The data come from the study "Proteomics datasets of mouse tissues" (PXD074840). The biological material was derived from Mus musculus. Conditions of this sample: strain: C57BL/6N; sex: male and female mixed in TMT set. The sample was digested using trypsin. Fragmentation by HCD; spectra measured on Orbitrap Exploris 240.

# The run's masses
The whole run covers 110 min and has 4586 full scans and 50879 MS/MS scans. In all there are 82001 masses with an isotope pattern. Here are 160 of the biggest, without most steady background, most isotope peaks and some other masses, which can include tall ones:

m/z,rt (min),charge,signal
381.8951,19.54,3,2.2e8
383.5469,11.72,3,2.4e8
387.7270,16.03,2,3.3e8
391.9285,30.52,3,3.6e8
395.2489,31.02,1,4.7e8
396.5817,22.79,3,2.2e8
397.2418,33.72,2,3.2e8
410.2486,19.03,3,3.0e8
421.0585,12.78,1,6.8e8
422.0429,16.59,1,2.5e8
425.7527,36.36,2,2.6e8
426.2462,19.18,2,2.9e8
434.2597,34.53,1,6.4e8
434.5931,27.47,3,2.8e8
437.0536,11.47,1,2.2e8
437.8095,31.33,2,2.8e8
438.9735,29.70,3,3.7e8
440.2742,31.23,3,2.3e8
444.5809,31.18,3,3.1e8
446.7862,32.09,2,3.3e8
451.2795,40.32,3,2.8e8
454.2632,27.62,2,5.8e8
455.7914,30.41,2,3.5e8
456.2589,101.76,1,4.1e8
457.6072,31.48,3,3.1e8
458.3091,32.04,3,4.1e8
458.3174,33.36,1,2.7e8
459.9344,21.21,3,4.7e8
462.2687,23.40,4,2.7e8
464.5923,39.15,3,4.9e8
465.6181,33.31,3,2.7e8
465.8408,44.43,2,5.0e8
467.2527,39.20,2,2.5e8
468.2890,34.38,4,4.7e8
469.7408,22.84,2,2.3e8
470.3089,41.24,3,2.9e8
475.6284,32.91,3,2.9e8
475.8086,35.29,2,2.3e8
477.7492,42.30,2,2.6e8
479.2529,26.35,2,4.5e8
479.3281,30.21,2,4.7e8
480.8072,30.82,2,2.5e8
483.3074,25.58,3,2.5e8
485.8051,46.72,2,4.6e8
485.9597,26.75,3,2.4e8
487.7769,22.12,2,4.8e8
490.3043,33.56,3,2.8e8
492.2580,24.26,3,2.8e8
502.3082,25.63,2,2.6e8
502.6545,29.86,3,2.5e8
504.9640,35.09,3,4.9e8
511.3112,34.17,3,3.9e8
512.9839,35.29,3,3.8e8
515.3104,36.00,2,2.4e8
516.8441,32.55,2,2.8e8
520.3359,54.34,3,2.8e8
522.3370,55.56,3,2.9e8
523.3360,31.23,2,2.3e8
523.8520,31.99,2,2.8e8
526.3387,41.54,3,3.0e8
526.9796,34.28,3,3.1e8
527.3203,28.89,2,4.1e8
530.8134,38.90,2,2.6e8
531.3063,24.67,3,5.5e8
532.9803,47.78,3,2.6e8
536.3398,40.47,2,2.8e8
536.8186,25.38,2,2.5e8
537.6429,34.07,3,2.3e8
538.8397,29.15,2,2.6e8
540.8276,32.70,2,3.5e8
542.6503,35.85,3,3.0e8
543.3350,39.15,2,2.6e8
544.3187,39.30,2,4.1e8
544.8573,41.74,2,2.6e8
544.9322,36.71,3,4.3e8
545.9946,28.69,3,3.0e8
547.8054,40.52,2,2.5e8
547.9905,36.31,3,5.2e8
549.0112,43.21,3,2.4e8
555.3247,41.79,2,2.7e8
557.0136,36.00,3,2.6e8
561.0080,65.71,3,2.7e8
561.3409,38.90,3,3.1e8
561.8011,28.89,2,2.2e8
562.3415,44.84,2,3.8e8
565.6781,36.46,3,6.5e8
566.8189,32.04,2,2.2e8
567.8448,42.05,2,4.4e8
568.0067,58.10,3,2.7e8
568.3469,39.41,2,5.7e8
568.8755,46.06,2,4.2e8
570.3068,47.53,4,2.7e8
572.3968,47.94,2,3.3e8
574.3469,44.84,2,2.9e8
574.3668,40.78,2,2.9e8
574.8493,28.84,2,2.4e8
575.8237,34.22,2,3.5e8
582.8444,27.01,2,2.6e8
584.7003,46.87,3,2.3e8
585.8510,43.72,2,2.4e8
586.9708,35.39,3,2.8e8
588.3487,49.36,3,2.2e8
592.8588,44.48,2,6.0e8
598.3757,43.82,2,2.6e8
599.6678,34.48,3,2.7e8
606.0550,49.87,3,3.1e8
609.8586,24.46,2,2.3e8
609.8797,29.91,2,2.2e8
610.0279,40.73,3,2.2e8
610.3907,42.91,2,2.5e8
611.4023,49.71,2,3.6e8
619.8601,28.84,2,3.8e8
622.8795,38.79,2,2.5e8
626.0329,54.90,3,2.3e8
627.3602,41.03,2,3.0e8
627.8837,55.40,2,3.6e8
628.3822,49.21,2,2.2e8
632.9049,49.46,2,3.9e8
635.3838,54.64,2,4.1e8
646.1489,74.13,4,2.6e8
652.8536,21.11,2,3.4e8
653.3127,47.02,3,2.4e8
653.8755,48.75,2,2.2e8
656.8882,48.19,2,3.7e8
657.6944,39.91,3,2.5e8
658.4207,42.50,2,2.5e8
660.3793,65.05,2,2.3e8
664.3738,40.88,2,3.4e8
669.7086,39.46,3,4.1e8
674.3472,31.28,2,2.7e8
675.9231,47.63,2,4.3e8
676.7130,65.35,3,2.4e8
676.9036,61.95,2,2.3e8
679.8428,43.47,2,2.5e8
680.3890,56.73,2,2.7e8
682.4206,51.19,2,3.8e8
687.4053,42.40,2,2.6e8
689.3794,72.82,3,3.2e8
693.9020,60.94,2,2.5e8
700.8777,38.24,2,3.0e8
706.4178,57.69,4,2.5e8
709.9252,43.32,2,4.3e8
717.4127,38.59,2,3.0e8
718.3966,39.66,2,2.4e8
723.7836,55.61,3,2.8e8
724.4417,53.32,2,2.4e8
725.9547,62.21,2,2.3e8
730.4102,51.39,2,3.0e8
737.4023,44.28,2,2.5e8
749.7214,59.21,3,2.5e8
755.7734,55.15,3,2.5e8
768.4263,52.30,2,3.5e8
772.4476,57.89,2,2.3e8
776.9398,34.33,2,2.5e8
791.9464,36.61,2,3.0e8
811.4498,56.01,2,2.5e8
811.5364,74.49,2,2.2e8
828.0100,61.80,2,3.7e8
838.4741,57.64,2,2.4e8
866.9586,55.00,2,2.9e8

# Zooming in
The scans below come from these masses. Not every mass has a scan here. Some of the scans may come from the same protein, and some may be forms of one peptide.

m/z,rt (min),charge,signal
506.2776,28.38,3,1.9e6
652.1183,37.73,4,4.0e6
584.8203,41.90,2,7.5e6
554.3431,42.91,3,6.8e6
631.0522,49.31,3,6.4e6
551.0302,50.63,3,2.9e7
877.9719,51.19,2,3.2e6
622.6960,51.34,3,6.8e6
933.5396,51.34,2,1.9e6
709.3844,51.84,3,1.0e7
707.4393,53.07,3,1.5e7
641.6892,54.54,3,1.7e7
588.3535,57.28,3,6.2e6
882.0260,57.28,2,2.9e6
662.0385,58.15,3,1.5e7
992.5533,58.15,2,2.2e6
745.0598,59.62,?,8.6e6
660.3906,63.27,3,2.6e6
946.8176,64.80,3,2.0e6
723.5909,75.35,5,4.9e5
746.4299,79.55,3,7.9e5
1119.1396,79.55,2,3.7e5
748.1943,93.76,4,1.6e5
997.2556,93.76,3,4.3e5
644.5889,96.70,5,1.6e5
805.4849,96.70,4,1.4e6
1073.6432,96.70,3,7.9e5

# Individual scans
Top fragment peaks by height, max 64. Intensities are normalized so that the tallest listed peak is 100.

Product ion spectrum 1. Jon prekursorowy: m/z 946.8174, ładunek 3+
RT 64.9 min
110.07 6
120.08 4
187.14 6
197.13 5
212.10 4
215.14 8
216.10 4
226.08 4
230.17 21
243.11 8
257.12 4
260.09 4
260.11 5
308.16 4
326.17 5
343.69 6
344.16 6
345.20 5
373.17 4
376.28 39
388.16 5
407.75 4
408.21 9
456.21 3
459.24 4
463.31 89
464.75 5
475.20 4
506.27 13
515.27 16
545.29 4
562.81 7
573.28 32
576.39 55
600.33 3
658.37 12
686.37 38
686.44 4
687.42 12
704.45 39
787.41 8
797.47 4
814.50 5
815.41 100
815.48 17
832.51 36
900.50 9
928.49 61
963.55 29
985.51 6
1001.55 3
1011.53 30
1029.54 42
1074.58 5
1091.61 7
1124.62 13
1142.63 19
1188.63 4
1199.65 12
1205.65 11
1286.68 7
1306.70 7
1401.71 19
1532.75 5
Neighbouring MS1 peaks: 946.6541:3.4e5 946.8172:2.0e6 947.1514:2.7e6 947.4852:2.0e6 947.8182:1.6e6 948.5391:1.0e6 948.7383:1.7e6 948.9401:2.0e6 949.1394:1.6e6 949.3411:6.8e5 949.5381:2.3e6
Fragment ions: {"internal-IT-CO": 187.14, "internal-IT-H2O": 197.13, "internal-IT": 215.14, "internal-TN": 216.10, "tag ion": 230.17, "internal-NQ": 243.11, "internal-QQ": 257.12, "internal-GSD": 260.09, "internal-QM": 260.11, "internal-TNQ": 344.16, "b1": 345.20, "internal-LGSD": 373.17, "y1": 376.28, "internal-QMQ": 388.16, "y5-H2O++": 407.75, "b2": 459.24, "y2": 463.31, "internal-MTNQ": 475.20, "a3": 545.29, "b3": 573.28, "y3": 576.39, "a4": 658.37, "b4": 686.37, "y4-H2O": 686.44, "y4-NH3": 687.42, "y4": 704.45, "a5": 787.41, "y5-H2O": 814.50, "b5": 815.41, "y5-NH3": 815.48, "y5": 832.51, "a6": 900.50, "b6": 928.49, "y6": 963.55, "a7": 1001.55, "b7-H2O": 1011.53, "b7": 1029.54, "y7-NH3": 1074.58, "y7": 1091.61, "b8-H2O": 1124.62, "b8": 1142.63, "y8-NH3": 1188.63, "b9": 1199.65, "y8": 1205.65, "b10": 1286.68, "y9": 1306.70, "b11": 1401.71, "b12": 1532.75}
Leading candidate: [+229.1629]-DNNIEITLGSDMTNQMQQLSK[+229.1629] 99%
From: Alpha-aminoadipic semialdehyde synthase, mitochondrial (Aass, Q99K67)

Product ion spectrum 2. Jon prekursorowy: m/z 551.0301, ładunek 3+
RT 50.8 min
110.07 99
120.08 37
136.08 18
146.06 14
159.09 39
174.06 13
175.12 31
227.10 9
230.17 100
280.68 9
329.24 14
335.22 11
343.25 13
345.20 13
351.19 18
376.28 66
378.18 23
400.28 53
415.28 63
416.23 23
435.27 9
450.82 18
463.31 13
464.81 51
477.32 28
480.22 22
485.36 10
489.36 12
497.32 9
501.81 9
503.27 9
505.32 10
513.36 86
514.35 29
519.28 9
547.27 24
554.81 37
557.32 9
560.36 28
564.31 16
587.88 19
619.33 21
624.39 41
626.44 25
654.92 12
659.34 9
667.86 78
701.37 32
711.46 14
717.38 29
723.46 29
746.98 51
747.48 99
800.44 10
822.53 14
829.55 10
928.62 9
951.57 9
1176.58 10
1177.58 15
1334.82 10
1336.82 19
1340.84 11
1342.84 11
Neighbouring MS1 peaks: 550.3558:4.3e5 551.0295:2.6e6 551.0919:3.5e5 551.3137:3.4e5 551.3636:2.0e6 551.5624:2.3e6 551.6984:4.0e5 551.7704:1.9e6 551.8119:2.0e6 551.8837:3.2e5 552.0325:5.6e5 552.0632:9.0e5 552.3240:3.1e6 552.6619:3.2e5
Fragment ions: {"imm. F": 120.08, "tag ion": 230.17, "b1": 343.25, "y1": 376.28, "b3++": 415.28, "b4++": 464.81, "y2": 477.32, "b5++": 514.35, "b6++": 587.88, "y3": 624.39, "y7++": 654.92, "y4": 723.46, "y5": 822.53, "b3": 829.55, "b4": 928.62, "y6": 951.57}
Leading candidate: [+229.1629]-LK[+229.1629]EVVFTK[+229.1629] 99%
From: Alpha-aminoadipic semialdehyde synthase, mitochondrial (Aass, Q99K67)

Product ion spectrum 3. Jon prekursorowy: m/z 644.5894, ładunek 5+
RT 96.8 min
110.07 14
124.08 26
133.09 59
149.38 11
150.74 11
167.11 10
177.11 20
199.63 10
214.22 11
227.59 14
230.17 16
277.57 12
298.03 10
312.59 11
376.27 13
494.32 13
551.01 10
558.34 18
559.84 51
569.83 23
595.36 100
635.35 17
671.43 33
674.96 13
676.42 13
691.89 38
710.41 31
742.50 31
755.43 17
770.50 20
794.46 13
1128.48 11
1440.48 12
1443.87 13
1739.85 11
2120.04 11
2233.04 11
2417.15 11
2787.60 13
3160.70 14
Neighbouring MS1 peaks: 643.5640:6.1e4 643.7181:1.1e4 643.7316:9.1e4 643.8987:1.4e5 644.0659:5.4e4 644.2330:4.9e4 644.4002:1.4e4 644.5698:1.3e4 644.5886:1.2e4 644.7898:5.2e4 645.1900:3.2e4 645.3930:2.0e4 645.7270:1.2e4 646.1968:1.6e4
Fragment ions: {"imm. H": 110.07, "tag ion": 230.17, "y1": 376.27, "b3": 558.34, "b4": 671.43, "y10++": 676.42, "y5": 742.50, "b5": 770.50}
Leading candidate: [+229.1629]-LQSLVESQDLVISLLPYVLHPVVAK[+229.1629] 90%
From: Alpha-aminoadipic semialdehyde synthase, mitochondrial (Aass, Q99K67)

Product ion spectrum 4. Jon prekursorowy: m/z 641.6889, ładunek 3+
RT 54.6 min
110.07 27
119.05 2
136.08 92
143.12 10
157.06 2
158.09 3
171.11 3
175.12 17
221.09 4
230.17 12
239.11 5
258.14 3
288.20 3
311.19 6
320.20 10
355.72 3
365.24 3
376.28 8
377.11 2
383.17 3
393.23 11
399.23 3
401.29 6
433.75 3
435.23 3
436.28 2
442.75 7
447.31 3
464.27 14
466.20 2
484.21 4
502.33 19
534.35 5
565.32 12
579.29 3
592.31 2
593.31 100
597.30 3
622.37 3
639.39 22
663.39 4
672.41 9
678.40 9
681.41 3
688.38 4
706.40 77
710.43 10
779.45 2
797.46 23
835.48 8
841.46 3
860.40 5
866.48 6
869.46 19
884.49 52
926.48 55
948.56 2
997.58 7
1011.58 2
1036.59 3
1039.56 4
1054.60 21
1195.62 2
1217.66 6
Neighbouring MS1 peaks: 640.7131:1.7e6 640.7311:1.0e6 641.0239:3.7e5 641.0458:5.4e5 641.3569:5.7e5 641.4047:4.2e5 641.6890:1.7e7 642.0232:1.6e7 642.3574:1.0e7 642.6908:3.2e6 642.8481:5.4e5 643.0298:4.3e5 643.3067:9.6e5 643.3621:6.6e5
Fragment ions: {"imm. H": 110.07, "imm. Y": 136.08, "internal-GI-CO": 143.12, "y1-NH3": 158.09, "internal-GI": 171.11, "y1": 175.12, "internal-YG": 221.09, "tag ion": 230.17, "internal-HT": 239.11, "internal-GIS": 258.14, "y2": 288.20, "y5-H2O++": 311.19, "y5++": 320.20, "y6++": 355.72, "a1": 365.24, "internal-SSAH": 383.17, "b1": 393.23, "y7++": 399.23, "y3": 401.29, "y8-H2O++": 433.75, "a2": 436.28, "y8++": 442.75, "b2": 464.27, "y4": 502.33, "a3": 565.32, "b3": 593.31, "y5-NH3": 622.37, "y5": 639.39, "a4": 678.40, "b4-H2O": 688.38, "b4": 706.40, "y6": 710.43, "y7-H2O": 779.45, "y7": 797.46, "a5": 841.46, "y8-H2O": 866.48, "b5": 869.46, "y8": 884.49, "b6": 926.48, "y9": 997.58, "a7": 1011.58, "y10-H2O": 1036.59, "b7": 1039.56, "y10": 1054.60, "b9-H2O": 1195.62, "y11": 1217.66}
Leading candidate: [+229.1629]-YAEIYGISSAHTLLR 99%
From: Alpha-aminoadipic semialdehyde synthase, mitochondrial (Aass, Q99K67)

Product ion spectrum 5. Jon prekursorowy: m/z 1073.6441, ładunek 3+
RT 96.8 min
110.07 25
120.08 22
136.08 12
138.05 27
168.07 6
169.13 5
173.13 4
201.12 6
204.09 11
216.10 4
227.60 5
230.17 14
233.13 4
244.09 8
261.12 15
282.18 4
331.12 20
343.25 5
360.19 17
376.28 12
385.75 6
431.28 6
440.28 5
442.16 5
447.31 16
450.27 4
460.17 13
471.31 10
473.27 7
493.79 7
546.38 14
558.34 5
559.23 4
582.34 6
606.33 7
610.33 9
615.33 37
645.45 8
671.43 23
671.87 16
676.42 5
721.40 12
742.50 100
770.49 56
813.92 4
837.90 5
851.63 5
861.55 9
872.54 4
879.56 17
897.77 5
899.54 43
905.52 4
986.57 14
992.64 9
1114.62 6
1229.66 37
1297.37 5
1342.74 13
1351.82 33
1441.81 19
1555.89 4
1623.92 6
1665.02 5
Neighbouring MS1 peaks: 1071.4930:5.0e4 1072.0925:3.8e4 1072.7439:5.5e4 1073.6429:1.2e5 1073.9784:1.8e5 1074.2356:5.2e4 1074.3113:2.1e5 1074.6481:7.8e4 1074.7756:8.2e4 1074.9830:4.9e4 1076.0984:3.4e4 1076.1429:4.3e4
Same neutral mass as scan 3, at another charge and at about the same time. Recurring here: that scan's b3, b4, b5, y1, y5 and y10++.
Fragment ions: {"imm. H": 110.07, "imm. Y": 136.08, "internal-SL-CO": 173.13, "internal-SL": 201.12, "internal-QS": 216.10, "tag ion": 230.17, "internal-PY-CO": 233.13, "internal-QD": 244.09, "internal-PY": 261.12, "internal-SQD": 331.12, "b1": 343.25, "internal-PYV": 360.19, "y1": 376.28, "y6++": 440.28, "y2": 447.31, "internal-ESQD": 460.17, "b2": 471.31, "internal-LPYV": 473.27, "y3": 546.38, "b3": 558.34, "internal-PYVLH": 610.33, "y4": 645.45, "b4": 671.43, "y10++": 676.42, "y5": 742.50, "b5": 770.49, "y6": 879.56, "b6": 899.54, "b7": 986.57, "y7": 992.64, "b8": 1114.62, "b9": 1229.66, "b10": 1342.74, "y10": 1351.82, "b11": 1441.81, "b13-H2O": 1623.92, "y13": 1665.02}
Leading candidate: [+229.1629]-LQSLVESQDLVISLLPYVLHPVVAK[+229.1629] 99%
From: Alpha-aminoadipic semialdehyde synthase, mitochondrial (Aass, Q99K67)

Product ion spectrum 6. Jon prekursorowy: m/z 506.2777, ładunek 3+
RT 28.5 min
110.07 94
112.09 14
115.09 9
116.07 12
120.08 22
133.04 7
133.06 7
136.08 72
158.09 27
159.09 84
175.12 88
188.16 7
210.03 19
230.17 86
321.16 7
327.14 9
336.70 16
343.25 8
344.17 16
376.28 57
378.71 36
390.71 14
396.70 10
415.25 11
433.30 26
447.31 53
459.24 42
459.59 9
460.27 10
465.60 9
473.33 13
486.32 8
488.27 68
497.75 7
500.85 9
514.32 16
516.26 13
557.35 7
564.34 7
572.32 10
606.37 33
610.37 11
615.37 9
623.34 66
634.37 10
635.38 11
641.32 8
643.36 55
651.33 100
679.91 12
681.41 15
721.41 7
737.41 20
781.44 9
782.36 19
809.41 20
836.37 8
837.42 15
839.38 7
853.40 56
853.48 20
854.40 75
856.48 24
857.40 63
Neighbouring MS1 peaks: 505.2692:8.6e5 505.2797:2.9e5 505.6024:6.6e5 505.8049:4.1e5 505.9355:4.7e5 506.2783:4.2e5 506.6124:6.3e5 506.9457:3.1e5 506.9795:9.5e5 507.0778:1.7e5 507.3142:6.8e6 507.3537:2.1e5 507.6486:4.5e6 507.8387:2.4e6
Fragment ions: {"imm. H": 110.07, "tag ion": 230.17, "y1": 376.28, "b5++": 390.71, "b2": 415.25, "a3": 486.32, "b7-H2O++": 497.75, "b3": 514.32, "y3": 606.37, "a4": 615.37, "b4": 643.36, "y4": 737.41}
Leading candidate: [+229.1629]-ANVEHMTEK[+229.1629] 99%
From: ATP-dependent 6-phosphofructokinase, liver type (Pfkl, P12382)

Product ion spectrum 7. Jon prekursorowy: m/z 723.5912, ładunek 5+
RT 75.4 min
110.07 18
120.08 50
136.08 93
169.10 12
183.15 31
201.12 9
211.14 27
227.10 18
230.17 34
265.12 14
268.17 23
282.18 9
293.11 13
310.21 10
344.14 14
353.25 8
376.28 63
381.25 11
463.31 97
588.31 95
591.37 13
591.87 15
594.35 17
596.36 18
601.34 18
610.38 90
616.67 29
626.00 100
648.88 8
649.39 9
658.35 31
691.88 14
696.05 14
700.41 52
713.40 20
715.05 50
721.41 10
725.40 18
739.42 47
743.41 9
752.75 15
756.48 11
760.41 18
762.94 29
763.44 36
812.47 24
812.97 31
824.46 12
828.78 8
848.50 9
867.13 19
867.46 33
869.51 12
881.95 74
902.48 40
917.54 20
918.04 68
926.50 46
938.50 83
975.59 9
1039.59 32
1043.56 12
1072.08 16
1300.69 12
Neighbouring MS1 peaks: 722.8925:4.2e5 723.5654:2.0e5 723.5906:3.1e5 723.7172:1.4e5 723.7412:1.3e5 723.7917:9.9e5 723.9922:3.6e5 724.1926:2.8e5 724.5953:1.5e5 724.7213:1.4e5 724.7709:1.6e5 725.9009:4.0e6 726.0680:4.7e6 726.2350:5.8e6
Fragment ions: {"imm. H": 110.07, "imm. F": 120.08, "imm. Y": 136.08, "internal-LP-CO": 183.15, "internal-LP": 211.14, "tag ion": 230.17, "internal-YE-CO": 265.12, "internal-PLG": 268.17, "internal-YE": 293.11, "internal-LDD": 344.14, "y1": 376.28, "internal-LPLG": 381.25, "y2": 463.31, "b14+++": 588.31, "y3": 610.38, "b15+++": 626.00, "b16+++": 658.35, "b11++": 691.88, "b17+++": 696.05, "b18+++": 715.05, "y4-H2O": 721.41, "y4": 739.42, "b19+++": 752.75, "b12++": 760.41, "b21+++": 828.78, "b22+++": 867.13, "b22+++ isotope": 867.46, "b14++": 881.95, "y5": 902.48, "b15++": 938.50, "b17++": 1043.56, "b18++": 1072.08}
Leading candidate: [+229.1629]-MHAAYIRPGGVHQDLPLGLLDDIYEFSK[+229.1629] 99%
From: NADH dehydrogenase [ubiquinone] iron-sulfur protein 2, mitochondrial (Ndufs2, Q91WD5)

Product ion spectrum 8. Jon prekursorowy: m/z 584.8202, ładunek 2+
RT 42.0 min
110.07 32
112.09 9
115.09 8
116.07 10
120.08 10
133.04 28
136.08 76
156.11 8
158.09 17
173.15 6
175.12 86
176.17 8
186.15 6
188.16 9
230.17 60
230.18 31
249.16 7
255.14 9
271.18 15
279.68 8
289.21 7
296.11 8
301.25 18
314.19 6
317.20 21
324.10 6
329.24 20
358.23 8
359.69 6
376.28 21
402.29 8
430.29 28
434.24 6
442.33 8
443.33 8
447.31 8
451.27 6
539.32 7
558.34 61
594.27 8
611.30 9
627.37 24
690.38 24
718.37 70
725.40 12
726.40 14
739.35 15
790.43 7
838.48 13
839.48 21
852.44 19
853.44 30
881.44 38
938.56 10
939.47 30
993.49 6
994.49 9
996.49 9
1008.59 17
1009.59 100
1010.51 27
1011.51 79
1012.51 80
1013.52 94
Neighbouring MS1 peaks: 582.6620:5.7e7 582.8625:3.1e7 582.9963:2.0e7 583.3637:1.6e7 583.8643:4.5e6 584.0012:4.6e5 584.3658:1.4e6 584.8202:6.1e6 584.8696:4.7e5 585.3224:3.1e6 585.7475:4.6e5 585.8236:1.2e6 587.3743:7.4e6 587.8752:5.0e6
Fragment ions: {"imm. R-NH3": 112.09, "imm. C(cam)": 133.04, "imm. Y": 136.08, "y1-NH3": 158.09, "y1": 175.12, "tag ion": 230.17, "a1": 289.21, "b1": 317.20, "a2": 402.29, "b2": 430.29, "b3": 558.34, "y4-NH3": 594.27, "y4": 611.30, "y5": 739.35, "y6": 852.44}
Leading candidate: [+229.1629]-SLQYLC[+57.0215]R 25%; [+229.1629]-SLQYIC[+57.0215]R 25%; none of these 50%
From: Suppressor of cytokine signaling 5 (Socs5, O54928) (or a close relative), if the peptide is right

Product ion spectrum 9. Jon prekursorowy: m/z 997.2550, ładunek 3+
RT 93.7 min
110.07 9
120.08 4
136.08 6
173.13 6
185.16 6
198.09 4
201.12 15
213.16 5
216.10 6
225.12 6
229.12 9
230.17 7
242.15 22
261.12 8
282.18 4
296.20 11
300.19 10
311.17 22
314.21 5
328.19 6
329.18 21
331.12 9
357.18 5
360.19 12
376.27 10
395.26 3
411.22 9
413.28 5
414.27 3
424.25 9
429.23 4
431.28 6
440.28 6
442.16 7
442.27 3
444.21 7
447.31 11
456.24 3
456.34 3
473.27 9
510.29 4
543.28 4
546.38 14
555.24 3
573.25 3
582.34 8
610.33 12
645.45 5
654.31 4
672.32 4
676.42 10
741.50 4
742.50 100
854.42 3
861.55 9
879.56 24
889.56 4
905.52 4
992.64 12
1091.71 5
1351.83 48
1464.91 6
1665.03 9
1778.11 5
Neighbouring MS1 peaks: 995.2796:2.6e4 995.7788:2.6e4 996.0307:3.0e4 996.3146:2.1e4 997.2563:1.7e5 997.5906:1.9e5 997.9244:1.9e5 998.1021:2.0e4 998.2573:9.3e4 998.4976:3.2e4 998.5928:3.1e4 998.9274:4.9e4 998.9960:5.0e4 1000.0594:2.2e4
Against scan 5, the neutral mass is about 229.17 Da lighter. Shared peaks include scan 5's y4, y5, y6, y6++, y7, y10, y10++ and y13. Shifted by that mass: that scan's b2 to 242.15, b3 to 329.18, b4 to 442.27.
Fragment ions: {"imm. H": 110.07, "imm. Y": 136.08, "internal-SL-CO": 173.13, "internal-LV-CO": 185.16, "internal-QS-H2O": 198.09, "internal-SL": 201.12, "internal-LV": 213.16, "internal-QS": 216.10, "b2-NH3": 225.12, "internal-VE": 229.12, "tag ion": 230.17, "b2": 242.15, "internal-PY": 261.12, "internal-SLV-H2O": 282.18, "internal-PVV": 296.20, "internal-SLV": 300.19, "b3-H2O": 311.17, "internal-ISL": 314.21, "internal-DLV": 328.19, "b3": 329.18, "internal-SQD": 331.12, "internal-QDL": 357.18, "internal-PYV": 360.19, "y1": 376.27, "internal-LVIS": 413.28, "a4": 414.27, "b4-H2O": 424.25, "internal-SLVE": 429.23, "y6++": 440.28, "b4": 442.27, "internal-VESQ": 444.21, "y2": 447.31, "internal-QDLV": 456.24, "internal-LPYV": 473.27, "y3": 546.38, "internal-PYVLH": 610.33, "y4": 645.45, "y10++": 676.42, "y5": 742.50, "y6": 879.56, "y14++": 889.56, "y7": 992.64, "y8": 1091.71, "y10": 1351.83, "y11": 1464.91, "y13": 1665.03, "y14": 1778.11}
Leading candidate: LQSLVESQDLVISLLPYVLHPVVAK[+229.1629] 99%
From: Alpha-aminoadipic semialdehyde synthase, mitochondrial (Aass, Q99K67)

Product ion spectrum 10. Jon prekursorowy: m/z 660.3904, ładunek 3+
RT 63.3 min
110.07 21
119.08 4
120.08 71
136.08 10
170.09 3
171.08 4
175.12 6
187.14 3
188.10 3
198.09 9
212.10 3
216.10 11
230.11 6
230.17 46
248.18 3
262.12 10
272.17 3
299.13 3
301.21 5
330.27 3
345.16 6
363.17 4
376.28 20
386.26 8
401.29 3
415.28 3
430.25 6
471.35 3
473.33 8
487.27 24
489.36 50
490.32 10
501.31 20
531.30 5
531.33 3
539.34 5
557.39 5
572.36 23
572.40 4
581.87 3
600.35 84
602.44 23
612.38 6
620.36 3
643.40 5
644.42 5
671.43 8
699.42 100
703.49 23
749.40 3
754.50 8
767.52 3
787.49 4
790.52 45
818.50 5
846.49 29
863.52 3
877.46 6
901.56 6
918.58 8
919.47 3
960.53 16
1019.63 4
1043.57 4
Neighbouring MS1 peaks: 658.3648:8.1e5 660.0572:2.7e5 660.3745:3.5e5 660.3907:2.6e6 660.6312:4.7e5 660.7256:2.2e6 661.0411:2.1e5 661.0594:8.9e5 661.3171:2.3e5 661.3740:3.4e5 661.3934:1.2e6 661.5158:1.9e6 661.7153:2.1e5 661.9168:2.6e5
Fragment ions: {"imm. F": 120.08, "internal-NT-CO": 188.10, "internal-NT-H2O": 198.09, "internal-TQ-H2O": 212.10, "internal-NT": 216.10, "internal-TQ": 230.11, "tag ion": 230.17, "internal-FN": 262.12, "b1": 301.21, "internal-FNT-H2O": 345.16, "internal-FNT": 363.17, "b2": 430.25, "y2-H2O": 471.35, "b3": 487.27, "y2": 489.36, "a4": 572.36, "internal-TIK[+229.1629]": 572.40, "b4": 600.35, "y3": 602.44, "a5": 671.43, "b5": 699.42, "y4": 703.49, "y5": 790.52, "a6": 818.50, "b6": 846.49, "y6-NH3": 901.56, "y6": 918.58, "b7": 960.53, "y7": 1019.63, "b8-H2O": 1043.57}
Leading candidate: [+229.1629]-AEGIVFNTQSTIK[+229.1629]L 99%
From: Alpha-aminoadipic semialdehyde synthase, mitochondrial (Aass, Q99K67)

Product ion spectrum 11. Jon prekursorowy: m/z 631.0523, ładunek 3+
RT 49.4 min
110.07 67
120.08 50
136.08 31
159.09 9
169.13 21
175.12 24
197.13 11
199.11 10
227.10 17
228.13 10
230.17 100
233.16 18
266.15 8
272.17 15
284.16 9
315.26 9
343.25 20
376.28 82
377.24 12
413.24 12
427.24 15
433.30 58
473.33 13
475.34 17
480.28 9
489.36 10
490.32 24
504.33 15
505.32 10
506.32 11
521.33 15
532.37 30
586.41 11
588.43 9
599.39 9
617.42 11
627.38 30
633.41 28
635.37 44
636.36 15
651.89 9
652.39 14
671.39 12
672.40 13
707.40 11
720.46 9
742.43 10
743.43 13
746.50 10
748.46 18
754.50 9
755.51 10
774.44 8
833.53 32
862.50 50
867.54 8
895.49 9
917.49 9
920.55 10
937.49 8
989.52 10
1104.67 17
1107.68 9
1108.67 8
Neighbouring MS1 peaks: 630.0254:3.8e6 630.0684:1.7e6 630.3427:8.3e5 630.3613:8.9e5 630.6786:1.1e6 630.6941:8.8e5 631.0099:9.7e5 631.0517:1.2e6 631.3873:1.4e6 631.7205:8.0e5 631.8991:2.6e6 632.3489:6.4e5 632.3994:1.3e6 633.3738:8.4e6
Fragment ions: {"imm. Y": 136.08, "tag ion": 230.17, "internal-PVS-H2O": 266.15, "internal-PVS": 284.16, "y1": 376.28, "y2": 433.30, "b6++": 480.28, "b2": 521.33, "y3": 532.37, "y4": 633.41, "b3": 635.37, "b10-H2O++": 671.39, "a4": 720.46, "y5": 746.50, "b4": 748.46, "y6": 833.53, "b5": 862.50}
Leading candidate: K[+229.1629]YNINPVSLTVGK[+229.1629] 99%
From: Alpha-aminoadipic semialdehyde synthase, mitochondrial (Aass, Q99K67)

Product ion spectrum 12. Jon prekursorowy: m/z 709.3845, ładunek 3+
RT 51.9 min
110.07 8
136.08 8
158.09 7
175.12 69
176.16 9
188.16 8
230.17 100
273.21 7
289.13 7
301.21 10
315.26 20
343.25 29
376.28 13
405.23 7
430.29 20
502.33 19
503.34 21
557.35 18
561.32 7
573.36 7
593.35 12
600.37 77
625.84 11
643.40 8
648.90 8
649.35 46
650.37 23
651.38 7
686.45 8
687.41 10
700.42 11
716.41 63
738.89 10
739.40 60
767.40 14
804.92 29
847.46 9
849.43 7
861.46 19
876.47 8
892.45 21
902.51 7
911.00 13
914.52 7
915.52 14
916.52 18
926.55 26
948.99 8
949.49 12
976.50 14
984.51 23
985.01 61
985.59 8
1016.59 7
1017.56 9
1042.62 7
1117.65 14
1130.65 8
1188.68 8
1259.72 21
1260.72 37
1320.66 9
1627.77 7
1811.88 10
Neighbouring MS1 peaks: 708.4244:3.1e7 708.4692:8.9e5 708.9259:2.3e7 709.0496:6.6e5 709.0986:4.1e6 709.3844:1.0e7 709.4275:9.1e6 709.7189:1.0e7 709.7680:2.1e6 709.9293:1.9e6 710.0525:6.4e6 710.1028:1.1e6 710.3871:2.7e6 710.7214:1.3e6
Fragment ions: {"imm. Y": 136.08, "y1-NH3": 158.09, "y1": 175.12, "tag ion": 230.17, "y2-NH3": 289.13, "a1": 315.26, "b1": 343.25, "y3": 405.23, "b2": 430.29, "y7++": 561.32, "b3": 593.35, "y8++": 625.84, "y5": 649.35, "b4": 650.37, "y10++": 738.89, "b9++": 739.40, "y11++": 767.40, "b10++": 804.92, "b11++": 861.46, "b6": 876.47, "y13++": 892.45, "b12++": 911.00}
Leading candidate: [+229.1629]-LSYGPEEK[+229.1629]DMIVMR 99%
From: Alpha-aminoadipic semialdehyde synthase, mitochondrial (Aass, Q99K67)

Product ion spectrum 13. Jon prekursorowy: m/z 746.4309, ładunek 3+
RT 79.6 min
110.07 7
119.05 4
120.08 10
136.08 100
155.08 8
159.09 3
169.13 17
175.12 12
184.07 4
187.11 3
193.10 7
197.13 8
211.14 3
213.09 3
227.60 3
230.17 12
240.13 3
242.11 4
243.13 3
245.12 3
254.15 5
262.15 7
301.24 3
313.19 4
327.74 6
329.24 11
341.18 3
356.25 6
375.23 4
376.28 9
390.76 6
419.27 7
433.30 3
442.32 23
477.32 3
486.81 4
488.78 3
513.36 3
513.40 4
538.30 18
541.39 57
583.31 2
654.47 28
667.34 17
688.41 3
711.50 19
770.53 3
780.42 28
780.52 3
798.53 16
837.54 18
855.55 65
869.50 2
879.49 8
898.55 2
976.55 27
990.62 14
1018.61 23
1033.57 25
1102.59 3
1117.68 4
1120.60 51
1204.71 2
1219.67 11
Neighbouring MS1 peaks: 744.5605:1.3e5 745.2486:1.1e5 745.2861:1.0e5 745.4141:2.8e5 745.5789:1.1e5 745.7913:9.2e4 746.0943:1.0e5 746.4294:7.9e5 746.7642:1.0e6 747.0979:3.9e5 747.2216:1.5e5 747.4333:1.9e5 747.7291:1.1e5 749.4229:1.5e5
Fragment ions: {"imm. Y": 136.08, "internal-GP": 155.08, "internal-PV-CO": 169.13, "y1": 175.12, "internal-VS": 187.11, "internal-PV": 197.13, "tag ion": 230.17, "internal-SGP": 242.11, "internal-LE": 243.13, "y2-NH3": 245.12, "internal-GPV": 254.15, "y2": 262.15, "a1": 301.24, "b1": 329.24, "internal-VSGP": 341.18, "y3": 375.23, "b2": 442.32, "y8++": 488.78, "a3": 513.40, "y4": 538.30, "b3": 541.39, "b4": 654.47, "y5": 667.34, "b5": 711.50, "a6": 770.53, "y6": 780.42, "b6-H2O": 780.52, "b6": 798.53, "b7-H2O": 837.54, "b7": 855.55, "y7": 879.49, "y8": 976.55, "a8": 990.62, "b8": 1018.61, "y9": 1033.57, "y10-H2O": 1102.59, "b9": 1117.68, "y10": 1120.60, "b10": 1204.71, "y11": 1219.67}
Leading candidate: [+229.1629]-VLVLGSGYVSGPVLEYLSR 99%
From: Alpha-aminoadipic semialdehyde synthase, mitochondrial (Aass, Q99K67)

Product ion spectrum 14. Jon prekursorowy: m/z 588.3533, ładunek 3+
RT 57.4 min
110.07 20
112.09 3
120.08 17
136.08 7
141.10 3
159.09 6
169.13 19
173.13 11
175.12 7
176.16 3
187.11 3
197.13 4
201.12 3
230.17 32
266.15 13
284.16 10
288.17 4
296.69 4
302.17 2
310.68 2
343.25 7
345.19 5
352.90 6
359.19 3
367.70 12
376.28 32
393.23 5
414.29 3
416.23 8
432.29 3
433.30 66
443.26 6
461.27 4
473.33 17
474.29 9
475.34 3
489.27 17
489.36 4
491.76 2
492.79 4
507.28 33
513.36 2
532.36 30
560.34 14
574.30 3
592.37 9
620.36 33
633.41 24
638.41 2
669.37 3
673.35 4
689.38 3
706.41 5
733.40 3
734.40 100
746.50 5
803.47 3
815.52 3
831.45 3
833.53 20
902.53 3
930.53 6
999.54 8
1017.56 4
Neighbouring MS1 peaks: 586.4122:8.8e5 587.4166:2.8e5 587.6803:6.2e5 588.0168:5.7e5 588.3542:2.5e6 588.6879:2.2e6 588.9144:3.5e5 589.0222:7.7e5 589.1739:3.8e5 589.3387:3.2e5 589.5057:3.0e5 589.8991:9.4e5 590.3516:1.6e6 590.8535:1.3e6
Compared with scan 11, the neutral mass is about 128.10 Da lighter. Recurring here: that scan's y1, y2, y3, y4, y5 and y6. Moved by the same mass: scan 11's b2 to 393.23 (b1 here), b3 to 507.28 (b2 here), b4 to 620.36 (b3 here), b5 to 734.40 (b4 here).
Fragment ions: {"imm. Y": 136.08, "internal-PV-CO": 169.13, "internal-SL-CO": 173.13, "internal-VS": 187.11, "internal-PV": 197.13, "internal-SL": 201.12, "tag ion": 230.17, "internal-PVS-H2O": 266.15, "internal-PVS": 284.16, "internal-SLT": 302.17, "y1": 376.28, "b1": 393.23, "y2": 433.30, "b2-H2O": 489.27, "b2": 507.28, "y3": 532.36, "a3": 592.37, "b3": 620.36, "y4": 633.41, "a4": 706.41, "b4": 734.40, "y5": 746.50, "y6-H2O": 815.52, "b5": 831.45, "y6": 833.53, "a6": 902.53, "b6": 930.53, "b7-H2O": 999.54, "b7": 1017.56}
Leading candidate: [+229.1629]-YNINPVSLTVGK[+229.1629] 99%
From: Alpha-aminoadipic semialdehyde synthase, mitochondrial (Aass, Q99K67)

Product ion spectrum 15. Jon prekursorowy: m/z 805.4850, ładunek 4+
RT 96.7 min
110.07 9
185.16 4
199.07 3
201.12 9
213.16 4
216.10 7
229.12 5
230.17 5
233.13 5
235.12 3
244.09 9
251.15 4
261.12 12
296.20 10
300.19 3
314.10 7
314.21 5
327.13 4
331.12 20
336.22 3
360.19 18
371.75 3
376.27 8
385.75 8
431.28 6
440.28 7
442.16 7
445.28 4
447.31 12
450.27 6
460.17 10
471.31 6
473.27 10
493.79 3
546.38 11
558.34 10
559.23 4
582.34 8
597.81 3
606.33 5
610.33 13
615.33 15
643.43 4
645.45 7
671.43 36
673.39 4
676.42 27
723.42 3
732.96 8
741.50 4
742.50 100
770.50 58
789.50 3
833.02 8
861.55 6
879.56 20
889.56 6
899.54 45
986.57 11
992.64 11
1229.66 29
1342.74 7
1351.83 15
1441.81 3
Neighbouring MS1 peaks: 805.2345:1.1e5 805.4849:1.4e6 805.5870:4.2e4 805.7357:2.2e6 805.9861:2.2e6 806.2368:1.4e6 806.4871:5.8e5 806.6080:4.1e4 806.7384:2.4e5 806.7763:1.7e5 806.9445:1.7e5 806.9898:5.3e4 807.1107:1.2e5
The same neutral mass as scan 3, in a different charge state and at about the same time. The peaks in common include scan 3's b3, b4, b5, y1, y5 and y10++.
Fragment ions: {"imm. H": 110.07, "internal-LV-CO": 185.16, "internal-SL": 201.12, "internal-LV": 213.16, "internal-QS": 216.10, "internal-VE": 229.12, "tag ion": 230.17, "internal-PY-CO": 233.13, "internal-HP": 235.12, "internal-QD": 244.09, "internal-LH": 251.15, "internal-PY": 261.12, "internal-PVV": 296.20, "internal-SLV": 300.19, "internal-ISL": 314.21, "internal-SQD": 331.12, "internal-PYV": 360.19, "y5++": 371.75, "y1": 376.27, "y6++": 440.28, "y2": 447.31, "internal-ESQD": 460.17, "b2": 471.31, "internal-LPYV": 473.27, "y3": 546.38, "b3": 558.34, "internal-PYVLH": 610.33, "a4": 643.43, "y4": 645.45, "b4": 671.43, "y10++": 676.42, "y11++": 732.96, "y5": 742.50, "b5": 770.50, "y12++": 789.50, "y13++": 833.02, "y6": 879.56, "y14++": 889.56, "b6": 899.54, "b7": 986.57, "y7": 992.64, "b9": 1229.66, "b10": 1342.74, "y10": 1351.83, "b11": 1441.81}
Leading candidate: [+229.1629]-LQSLVESQDLVISLLPYVLHPVVAK[+229.1629] 99%
From: Alpha-aminoadipic semialdehyde synthase, mitochondrial (Aass, Q99K67)

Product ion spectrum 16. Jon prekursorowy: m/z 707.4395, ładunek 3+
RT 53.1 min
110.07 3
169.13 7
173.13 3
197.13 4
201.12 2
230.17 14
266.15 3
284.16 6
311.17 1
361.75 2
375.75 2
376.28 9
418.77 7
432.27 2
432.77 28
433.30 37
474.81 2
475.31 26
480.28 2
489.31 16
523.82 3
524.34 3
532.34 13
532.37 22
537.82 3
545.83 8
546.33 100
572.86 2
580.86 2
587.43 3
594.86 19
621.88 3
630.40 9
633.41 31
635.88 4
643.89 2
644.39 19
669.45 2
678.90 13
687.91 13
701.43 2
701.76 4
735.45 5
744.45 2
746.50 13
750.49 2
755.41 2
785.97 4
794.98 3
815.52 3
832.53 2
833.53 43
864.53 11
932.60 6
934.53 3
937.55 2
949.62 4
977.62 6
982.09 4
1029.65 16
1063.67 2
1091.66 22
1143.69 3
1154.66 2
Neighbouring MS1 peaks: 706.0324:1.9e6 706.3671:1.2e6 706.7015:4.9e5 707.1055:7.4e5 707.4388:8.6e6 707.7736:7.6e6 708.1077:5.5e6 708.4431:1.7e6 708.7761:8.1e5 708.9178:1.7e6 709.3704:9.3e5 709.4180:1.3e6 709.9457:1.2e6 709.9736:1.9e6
Against scan 11, this peptide measures about 229.16 Da heavier. Recurring here: that scan's y1, y2, y3, y4, y5 and y6. Shifted by that mass, divided by the ion's charge: scan 11's b2 to 750.49, b3 to 864.53, b4 to 977.62, b5 to 1091.66, b6++ to 594.86.
Fragment ions: {"internal-PV-CO": 169.13, "internal-SL-CO": 173.13, "internal-PV": 197.13, "internal-SL": 201.12, "tag ion": 230.17, "internal-PVS-H2O": 266.15, "internal-PVS": 284.16, "internal-NPV": 311.17, "b2++": 375.75, "y1": 376.28, "b3++": 432.77, "y2": 433.30, "b4++": 489.31, "y3": 532.37, "b5-NH3++": 537.82, "b5++": 546.33, "b1": 587.43, "b6++": 594.86, "y4": 633.41, "b7-NH3++": 635.88, "b7++": 644.39, "b8-H2O++": 678.90, "b8++": 687.91, "parent-H2O+++": 701.43, "parent-NH3+++": 701.76, "b9-H2O++": 735.45, "b9++": 744.45, "y5": 746.50, "b2": 750.49, "b10-H2O++": 785.97, "b10++": 794.98, "y6-H2O": 815.52, "y6": 833.53, "b3": 864.53, "y7": 932.60, "a4": 949.62, "b4": 977.62, "y8": 1029.65, "a5": 1063.67, "b5": 1091.66, "y9": 1143.69}
Leading candidate: [+229.1629]-K[+229.1629]YNINPVSLTVGK[+229.1629] 99%
From: Alpha-aminoadipic semialdehyde synthase, mitochondrial (Aass, Q99K67)

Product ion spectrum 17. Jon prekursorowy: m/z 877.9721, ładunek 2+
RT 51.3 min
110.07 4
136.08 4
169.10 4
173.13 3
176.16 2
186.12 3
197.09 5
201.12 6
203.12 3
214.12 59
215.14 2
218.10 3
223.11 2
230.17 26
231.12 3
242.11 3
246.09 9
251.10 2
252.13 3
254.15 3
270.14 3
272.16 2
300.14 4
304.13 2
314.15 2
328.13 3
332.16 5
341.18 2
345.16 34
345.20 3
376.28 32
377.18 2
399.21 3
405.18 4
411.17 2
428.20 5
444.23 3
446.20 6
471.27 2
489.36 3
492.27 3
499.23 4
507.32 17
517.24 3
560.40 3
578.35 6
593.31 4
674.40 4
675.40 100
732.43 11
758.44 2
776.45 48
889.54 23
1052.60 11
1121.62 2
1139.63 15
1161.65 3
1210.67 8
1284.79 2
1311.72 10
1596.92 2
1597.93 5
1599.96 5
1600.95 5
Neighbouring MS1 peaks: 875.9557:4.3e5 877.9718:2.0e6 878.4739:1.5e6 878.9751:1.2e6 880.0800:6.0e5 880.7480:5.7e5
Fragment ions: {"imm. Y": 136.08, "internal-PA": 169.10, "internal-VT-CO": 173.13, "a2": 186.12, "b2-NH3": 197.09, "internal-VT": 201.12, "internal-MV-CO": 203.12, "b2": 214.12, "internal-IT": 215.14, "internal-NM-CO": 218.10, "internal-SY-CO": 223.11, "tag ion": 230.17, "internal-MV": 231.12, "internal-NM": 246.09, "internal-SY": 251.10, "internal-TPA-H2O": 252.13, "internal-VTA-H2O": 254.15, "internal-TPA": 270.14, "internal-VTA": 272.16, "internal-PAM": 300.14, "internal-MVT-H2O": 314.15, "b3-NH3": 328.13, "internal-MVT": 332.16, "b3": 345.16, "y1": 376.28, "b4": 444.23, "internal-NMVT": 446.20, "y2": 507.32, "y3": 578.35, "y4": 675.40, "y5-H2O": 758.44, "y5": 776.45, "y6": 889.54, "y7": 1052.60, "y8-H2O": 1121.62, "y8": 1139.63, "y9": 1210.67, "y10": 1311.72}
Leading candidate: VNMVTASYITPAMK[+229.1629] 99%
From: Alpha-aminoadipic semialdehyde synthase, mitochondrial (Aass, Q99K67)

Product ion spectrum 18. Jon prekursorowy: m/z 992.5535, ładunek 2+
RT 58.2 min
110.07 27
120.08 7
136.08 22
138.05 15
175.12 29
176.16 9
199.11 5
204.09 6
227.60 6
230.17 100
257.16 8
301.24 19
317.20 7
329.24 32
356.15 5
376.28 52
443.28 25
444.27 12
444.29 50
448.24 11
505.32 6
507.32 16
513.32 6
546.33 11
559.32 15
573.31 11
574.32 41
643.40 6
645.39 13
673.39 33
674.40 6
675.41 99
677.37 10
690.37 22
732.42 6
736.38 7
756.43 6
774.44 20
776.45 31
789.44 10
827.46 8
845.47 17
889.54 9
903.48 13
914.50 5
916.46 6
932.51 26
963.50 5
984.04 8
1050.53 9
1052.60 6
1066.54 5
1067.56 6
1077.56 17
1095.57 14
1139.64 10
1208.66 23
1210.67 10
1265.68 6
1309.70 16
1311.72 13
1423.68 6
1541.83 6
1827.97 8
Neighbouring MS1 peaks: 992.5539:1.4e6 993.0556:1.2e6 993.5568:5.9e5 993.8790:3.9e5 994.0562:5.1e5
Relative to scan 17, the neutral mass is about 229.16 Da heavier. Shared peaks include that scan's y2, y4, y5, y6, y7, y8, y9 and y10. Shifted by that mass: that scan's b2 to 443.28, b3 to 574.32, b4 to 673.39.
Fragment ions: {"imm. Y": 136.08, "internal-TP": 199.11, "tag ion": 230.17, "a1": 301.24, "b1": 329.24, "y1": 376.28, "b2": 443.28, "y2": 507.32, "a3": 546.33, "b3": 574.32, "a4": 645.39, "b4": 673.39, "y4": 675.41, "b5-H2O": 756.43, "b5": 774.44, "y5": 776.45, "b6-H2O": 827.46, "b6": 845.47, "y6": 889.54, "b7-H2O": 914.50, "b7": 932.51, "parent-NH3++": 984.04, "y7": 1052.60, "b8-H2O": 1077.56, "b8": 1095.57, "y8": 1139.64, "b9": 1208.66, "y9": 1210.67, "b10": 1309.70, "y10": 1311.72, "y12": 1541.83}
Leading candidate: [+229.1629]-VNMVTASYITPAMK[+229.1629] 99%
From: Alpha-aminoadipic semialdehyde synthase, mitochondrial (Aass, Q99K67)

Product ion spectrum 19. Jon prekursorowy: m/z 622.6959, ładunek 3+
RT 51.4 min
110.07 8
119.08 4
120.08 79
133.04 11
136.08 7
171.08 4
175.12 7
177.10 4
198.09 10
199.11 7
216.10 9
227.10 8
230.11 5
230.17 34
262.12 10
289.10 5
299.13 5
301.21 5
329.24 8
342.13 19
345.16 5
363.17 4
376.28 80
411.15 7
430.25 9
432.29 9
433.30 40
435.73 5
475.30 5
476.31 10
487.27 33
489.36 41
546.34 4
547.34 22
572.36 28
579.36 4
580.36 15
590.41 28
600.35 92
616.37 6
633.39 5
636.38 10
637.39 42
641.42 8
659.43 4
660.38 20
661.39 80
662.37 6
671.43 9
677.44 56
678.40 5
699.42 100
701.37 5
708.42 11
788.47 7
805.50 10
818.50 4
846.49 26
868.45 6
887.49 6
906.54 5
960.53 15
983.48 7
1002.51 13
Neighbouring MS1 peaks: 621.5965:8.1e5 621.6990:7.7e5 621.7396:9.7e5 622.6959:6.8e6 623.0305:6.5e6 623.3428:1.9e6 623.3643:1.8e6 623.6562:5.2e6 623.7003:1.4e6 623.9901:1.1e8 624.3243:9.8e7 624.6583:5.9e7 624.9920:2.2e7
Relative to scan 10, this peptide measures about 113.08 Da lighter. Recurring here: that scan's b1, b2, b3, b4, b5, b6 and b7. Shifted by that mass: scan 10's y2 to 376.28 (y1 here), y3 to 489.36 (y2 here), y4 to 590.41 (y3 here), y5 to 677.44 (y4 here), y6 to 805.50 (y5 here).
Fragment ions: {"imm. F": 120.08, "internal-NT-H2O": 198.09, "internal-NT": 216.10, "internal-TQ": 230.11, "tag ion": 230.17, "internal-FN": 262.12, "b1": 301.21, "internal-FNT-H2O": 345.16, "internal-FNT": 363.17, "y1": 376.28, "b2": 430.25, "b3": 487.27, "y2": 489.36, "a4": 572.36, "y3": 590.41, "b4": 600.35, "y4-H2O": 659.43, "a5": 671.43, "y4": 677.44, "b5": 699.42, "y5-NH3": 788.47, "y5": 805.50, "a6": 818.50, "b6": 846.49, "y6": 906.54, "b7": 960.53}
Leading candidate: [+229.1629]-AEGIVFNTQSTIK[+229.1629] 99%
From: Alpha-aminoadipic semialdehyde synthase, mitochondrial (Aass, Q99K67)

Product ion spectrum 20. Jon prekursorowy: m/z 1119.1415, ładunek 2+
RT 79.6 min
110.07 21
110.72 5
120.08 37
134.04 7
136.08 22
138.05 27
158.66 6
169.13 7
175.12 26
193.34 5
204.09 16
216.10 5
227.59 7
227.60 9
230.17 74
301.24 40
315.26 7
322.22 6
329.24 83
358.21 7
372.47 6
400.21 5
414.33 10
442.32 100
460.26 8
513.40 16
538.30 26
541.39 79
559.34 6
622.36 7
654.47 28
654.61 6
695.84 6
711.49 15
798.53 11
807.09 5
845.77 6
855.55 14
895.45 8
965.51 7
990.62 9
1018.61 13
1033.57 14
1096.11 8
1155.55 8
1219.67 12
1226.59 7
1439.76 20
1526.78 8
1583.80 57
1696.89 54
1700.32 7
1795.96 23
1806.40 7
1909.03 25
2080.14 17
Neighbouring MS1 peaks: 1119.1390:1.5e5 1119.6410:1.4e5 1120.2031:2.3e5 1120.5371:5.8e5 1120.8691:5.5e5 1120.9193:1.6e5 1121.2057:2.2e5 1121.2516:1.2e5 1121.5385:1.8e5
The same neutral mass as scan 13, in a different charge state and at about the same time. The peaks in common include scan 13's b5, b6, b7, b8, y1, y4, y9 and y11.
Fragment ions: {"imm. Y": 136.08, "y1": 175.12, "tag ion": 230.17, "a1": 301.24, "b1": 329.24, "y3-NH3": 358.21, "a2": 414.33, "b2": 442.32, "a3": 513.40, "y4": 538.30, "b3": 541.39, "b4": 654.47, "b5": 711.49, "b6": 798.53, "b7": 855.55, "a8": 990.62, "b8": 1018.61, "y9": 1033.57, "y11": 1219.67, "y13": 1439.76, "y14": 1526.78, "y15": 1583.80, "y16": 1696.89, "y17": 1795.96, "y18": 1909.03}
Leading candidate: [+229.1629]-VLVLGSGYVSGPVLEYLSR 99%
From: Alpha-aminoadipic semialdehyde synthase, mitochondrial (Aass, Q99K67)

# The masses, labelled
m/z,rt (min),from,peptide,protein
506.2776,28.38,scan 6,[+229.1629]-ANVEHMTEK[+229.1629],Pfkl
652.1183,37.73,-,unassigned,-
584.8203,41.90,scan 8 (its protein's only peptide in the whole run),[+229.1629]-SLQYLC[+57.0215]R (only a guess),"Socs5 (or a close relative), if the peptide is right (rests on one peptide)"
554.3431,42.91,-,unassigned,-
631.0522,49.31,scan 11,K[+229.1629]YNINPVSLTVGK[+229.1629],Aass
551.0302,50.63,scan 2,[+229.1629]-LK[+229.1629]EVVFTK[+229.1629],Aass
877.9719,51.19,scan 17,VNMVTASYITPAMK[+229.1629],Aass
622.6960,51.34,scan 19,[+229.1629]-AEGIVFNTQSTIK[+229.1629],Aass
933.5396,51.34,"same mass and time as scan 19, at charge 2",[+229.1629]-AEGIVFNTQSTIK[+229.1629],Aass
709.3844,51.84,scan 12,[+229.1629]-LSYGPEEK[+229.1629]DMIVMR,Aass
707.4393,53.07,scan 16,[+229.1629]-K[+229.1629]YNINPVSLTVGK[+229.1629],Aass
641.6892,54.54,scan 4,[+229.1629]-YAEIYGISSAHTLLR,Aass
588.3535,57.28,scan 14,[+229.1629]-YNINPVSLTVGK[+229.1629],Aass
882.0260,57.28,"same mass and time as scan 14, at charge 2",[+229.1629]-YNINPVSLTVGK[+229.1629],Aass
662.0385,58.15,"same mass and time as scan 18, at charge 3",[+229.1629]-VNMVTASYITPAMK[+229.1629],Aass
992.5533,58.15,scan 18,[+229.1629]-VNMVTASYITPAMK[+229.1629],Aass
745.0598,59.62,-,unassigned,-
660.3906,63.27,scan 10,[+229.1629]-AEGIVFNTQSTIK[+229.1629]L,Aass
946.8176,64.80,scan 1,[+229.1629]-DNNIEITLGSDMTNQMQQLSK[+229.1629],Aass
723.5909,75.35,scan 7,[+229.1629]-MHAAYIRPGGVHQDLPLGLLDDIYEFSK[+229.1629],Ndufs2
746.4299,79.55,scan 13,[+229.1629]-VLVLGSGYVSGPVLEYLSR,Aass
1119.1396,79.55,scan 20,[+229.1629]-VLVLGSGYVSGPVLEYLSR,Aass
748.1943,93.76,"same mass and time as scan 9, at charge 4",LQSLVESQDLVISLLPYVLHPVVAK[+229.1629],Aass
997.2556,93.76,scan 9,LQSLVESQDLVISLLPYVLHPVVAK[+229.1629],Aass
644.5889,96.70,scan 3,[+229.1629]-LQSLVESQDLVISLLPYVLHPVVAK[+229.1629],Aass
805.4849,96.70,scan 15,[+229.1629]-LQSLVESQDLVISLLPYVLHPVVAK[+229.1629],Aass
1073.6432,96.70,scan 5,[+229.1629]-LQSLVESQDLVISLLPYVLHPVVAK[+229.1629],Aass

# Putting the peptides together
- Scans 1, 2, 3, 4, 5, 9, 10, 11, 12, 13, 14, 15, 16, 17, 18, 19 and 20: 11 peptides of Alpha-aminoadipic semialdehyde synthase, mitochondrial (Aass, Q99K67). These scans cover residues 483-535, 540-564, 571-584, 708-722, 779-786, 826-839 and 913-926 of its 926 residues.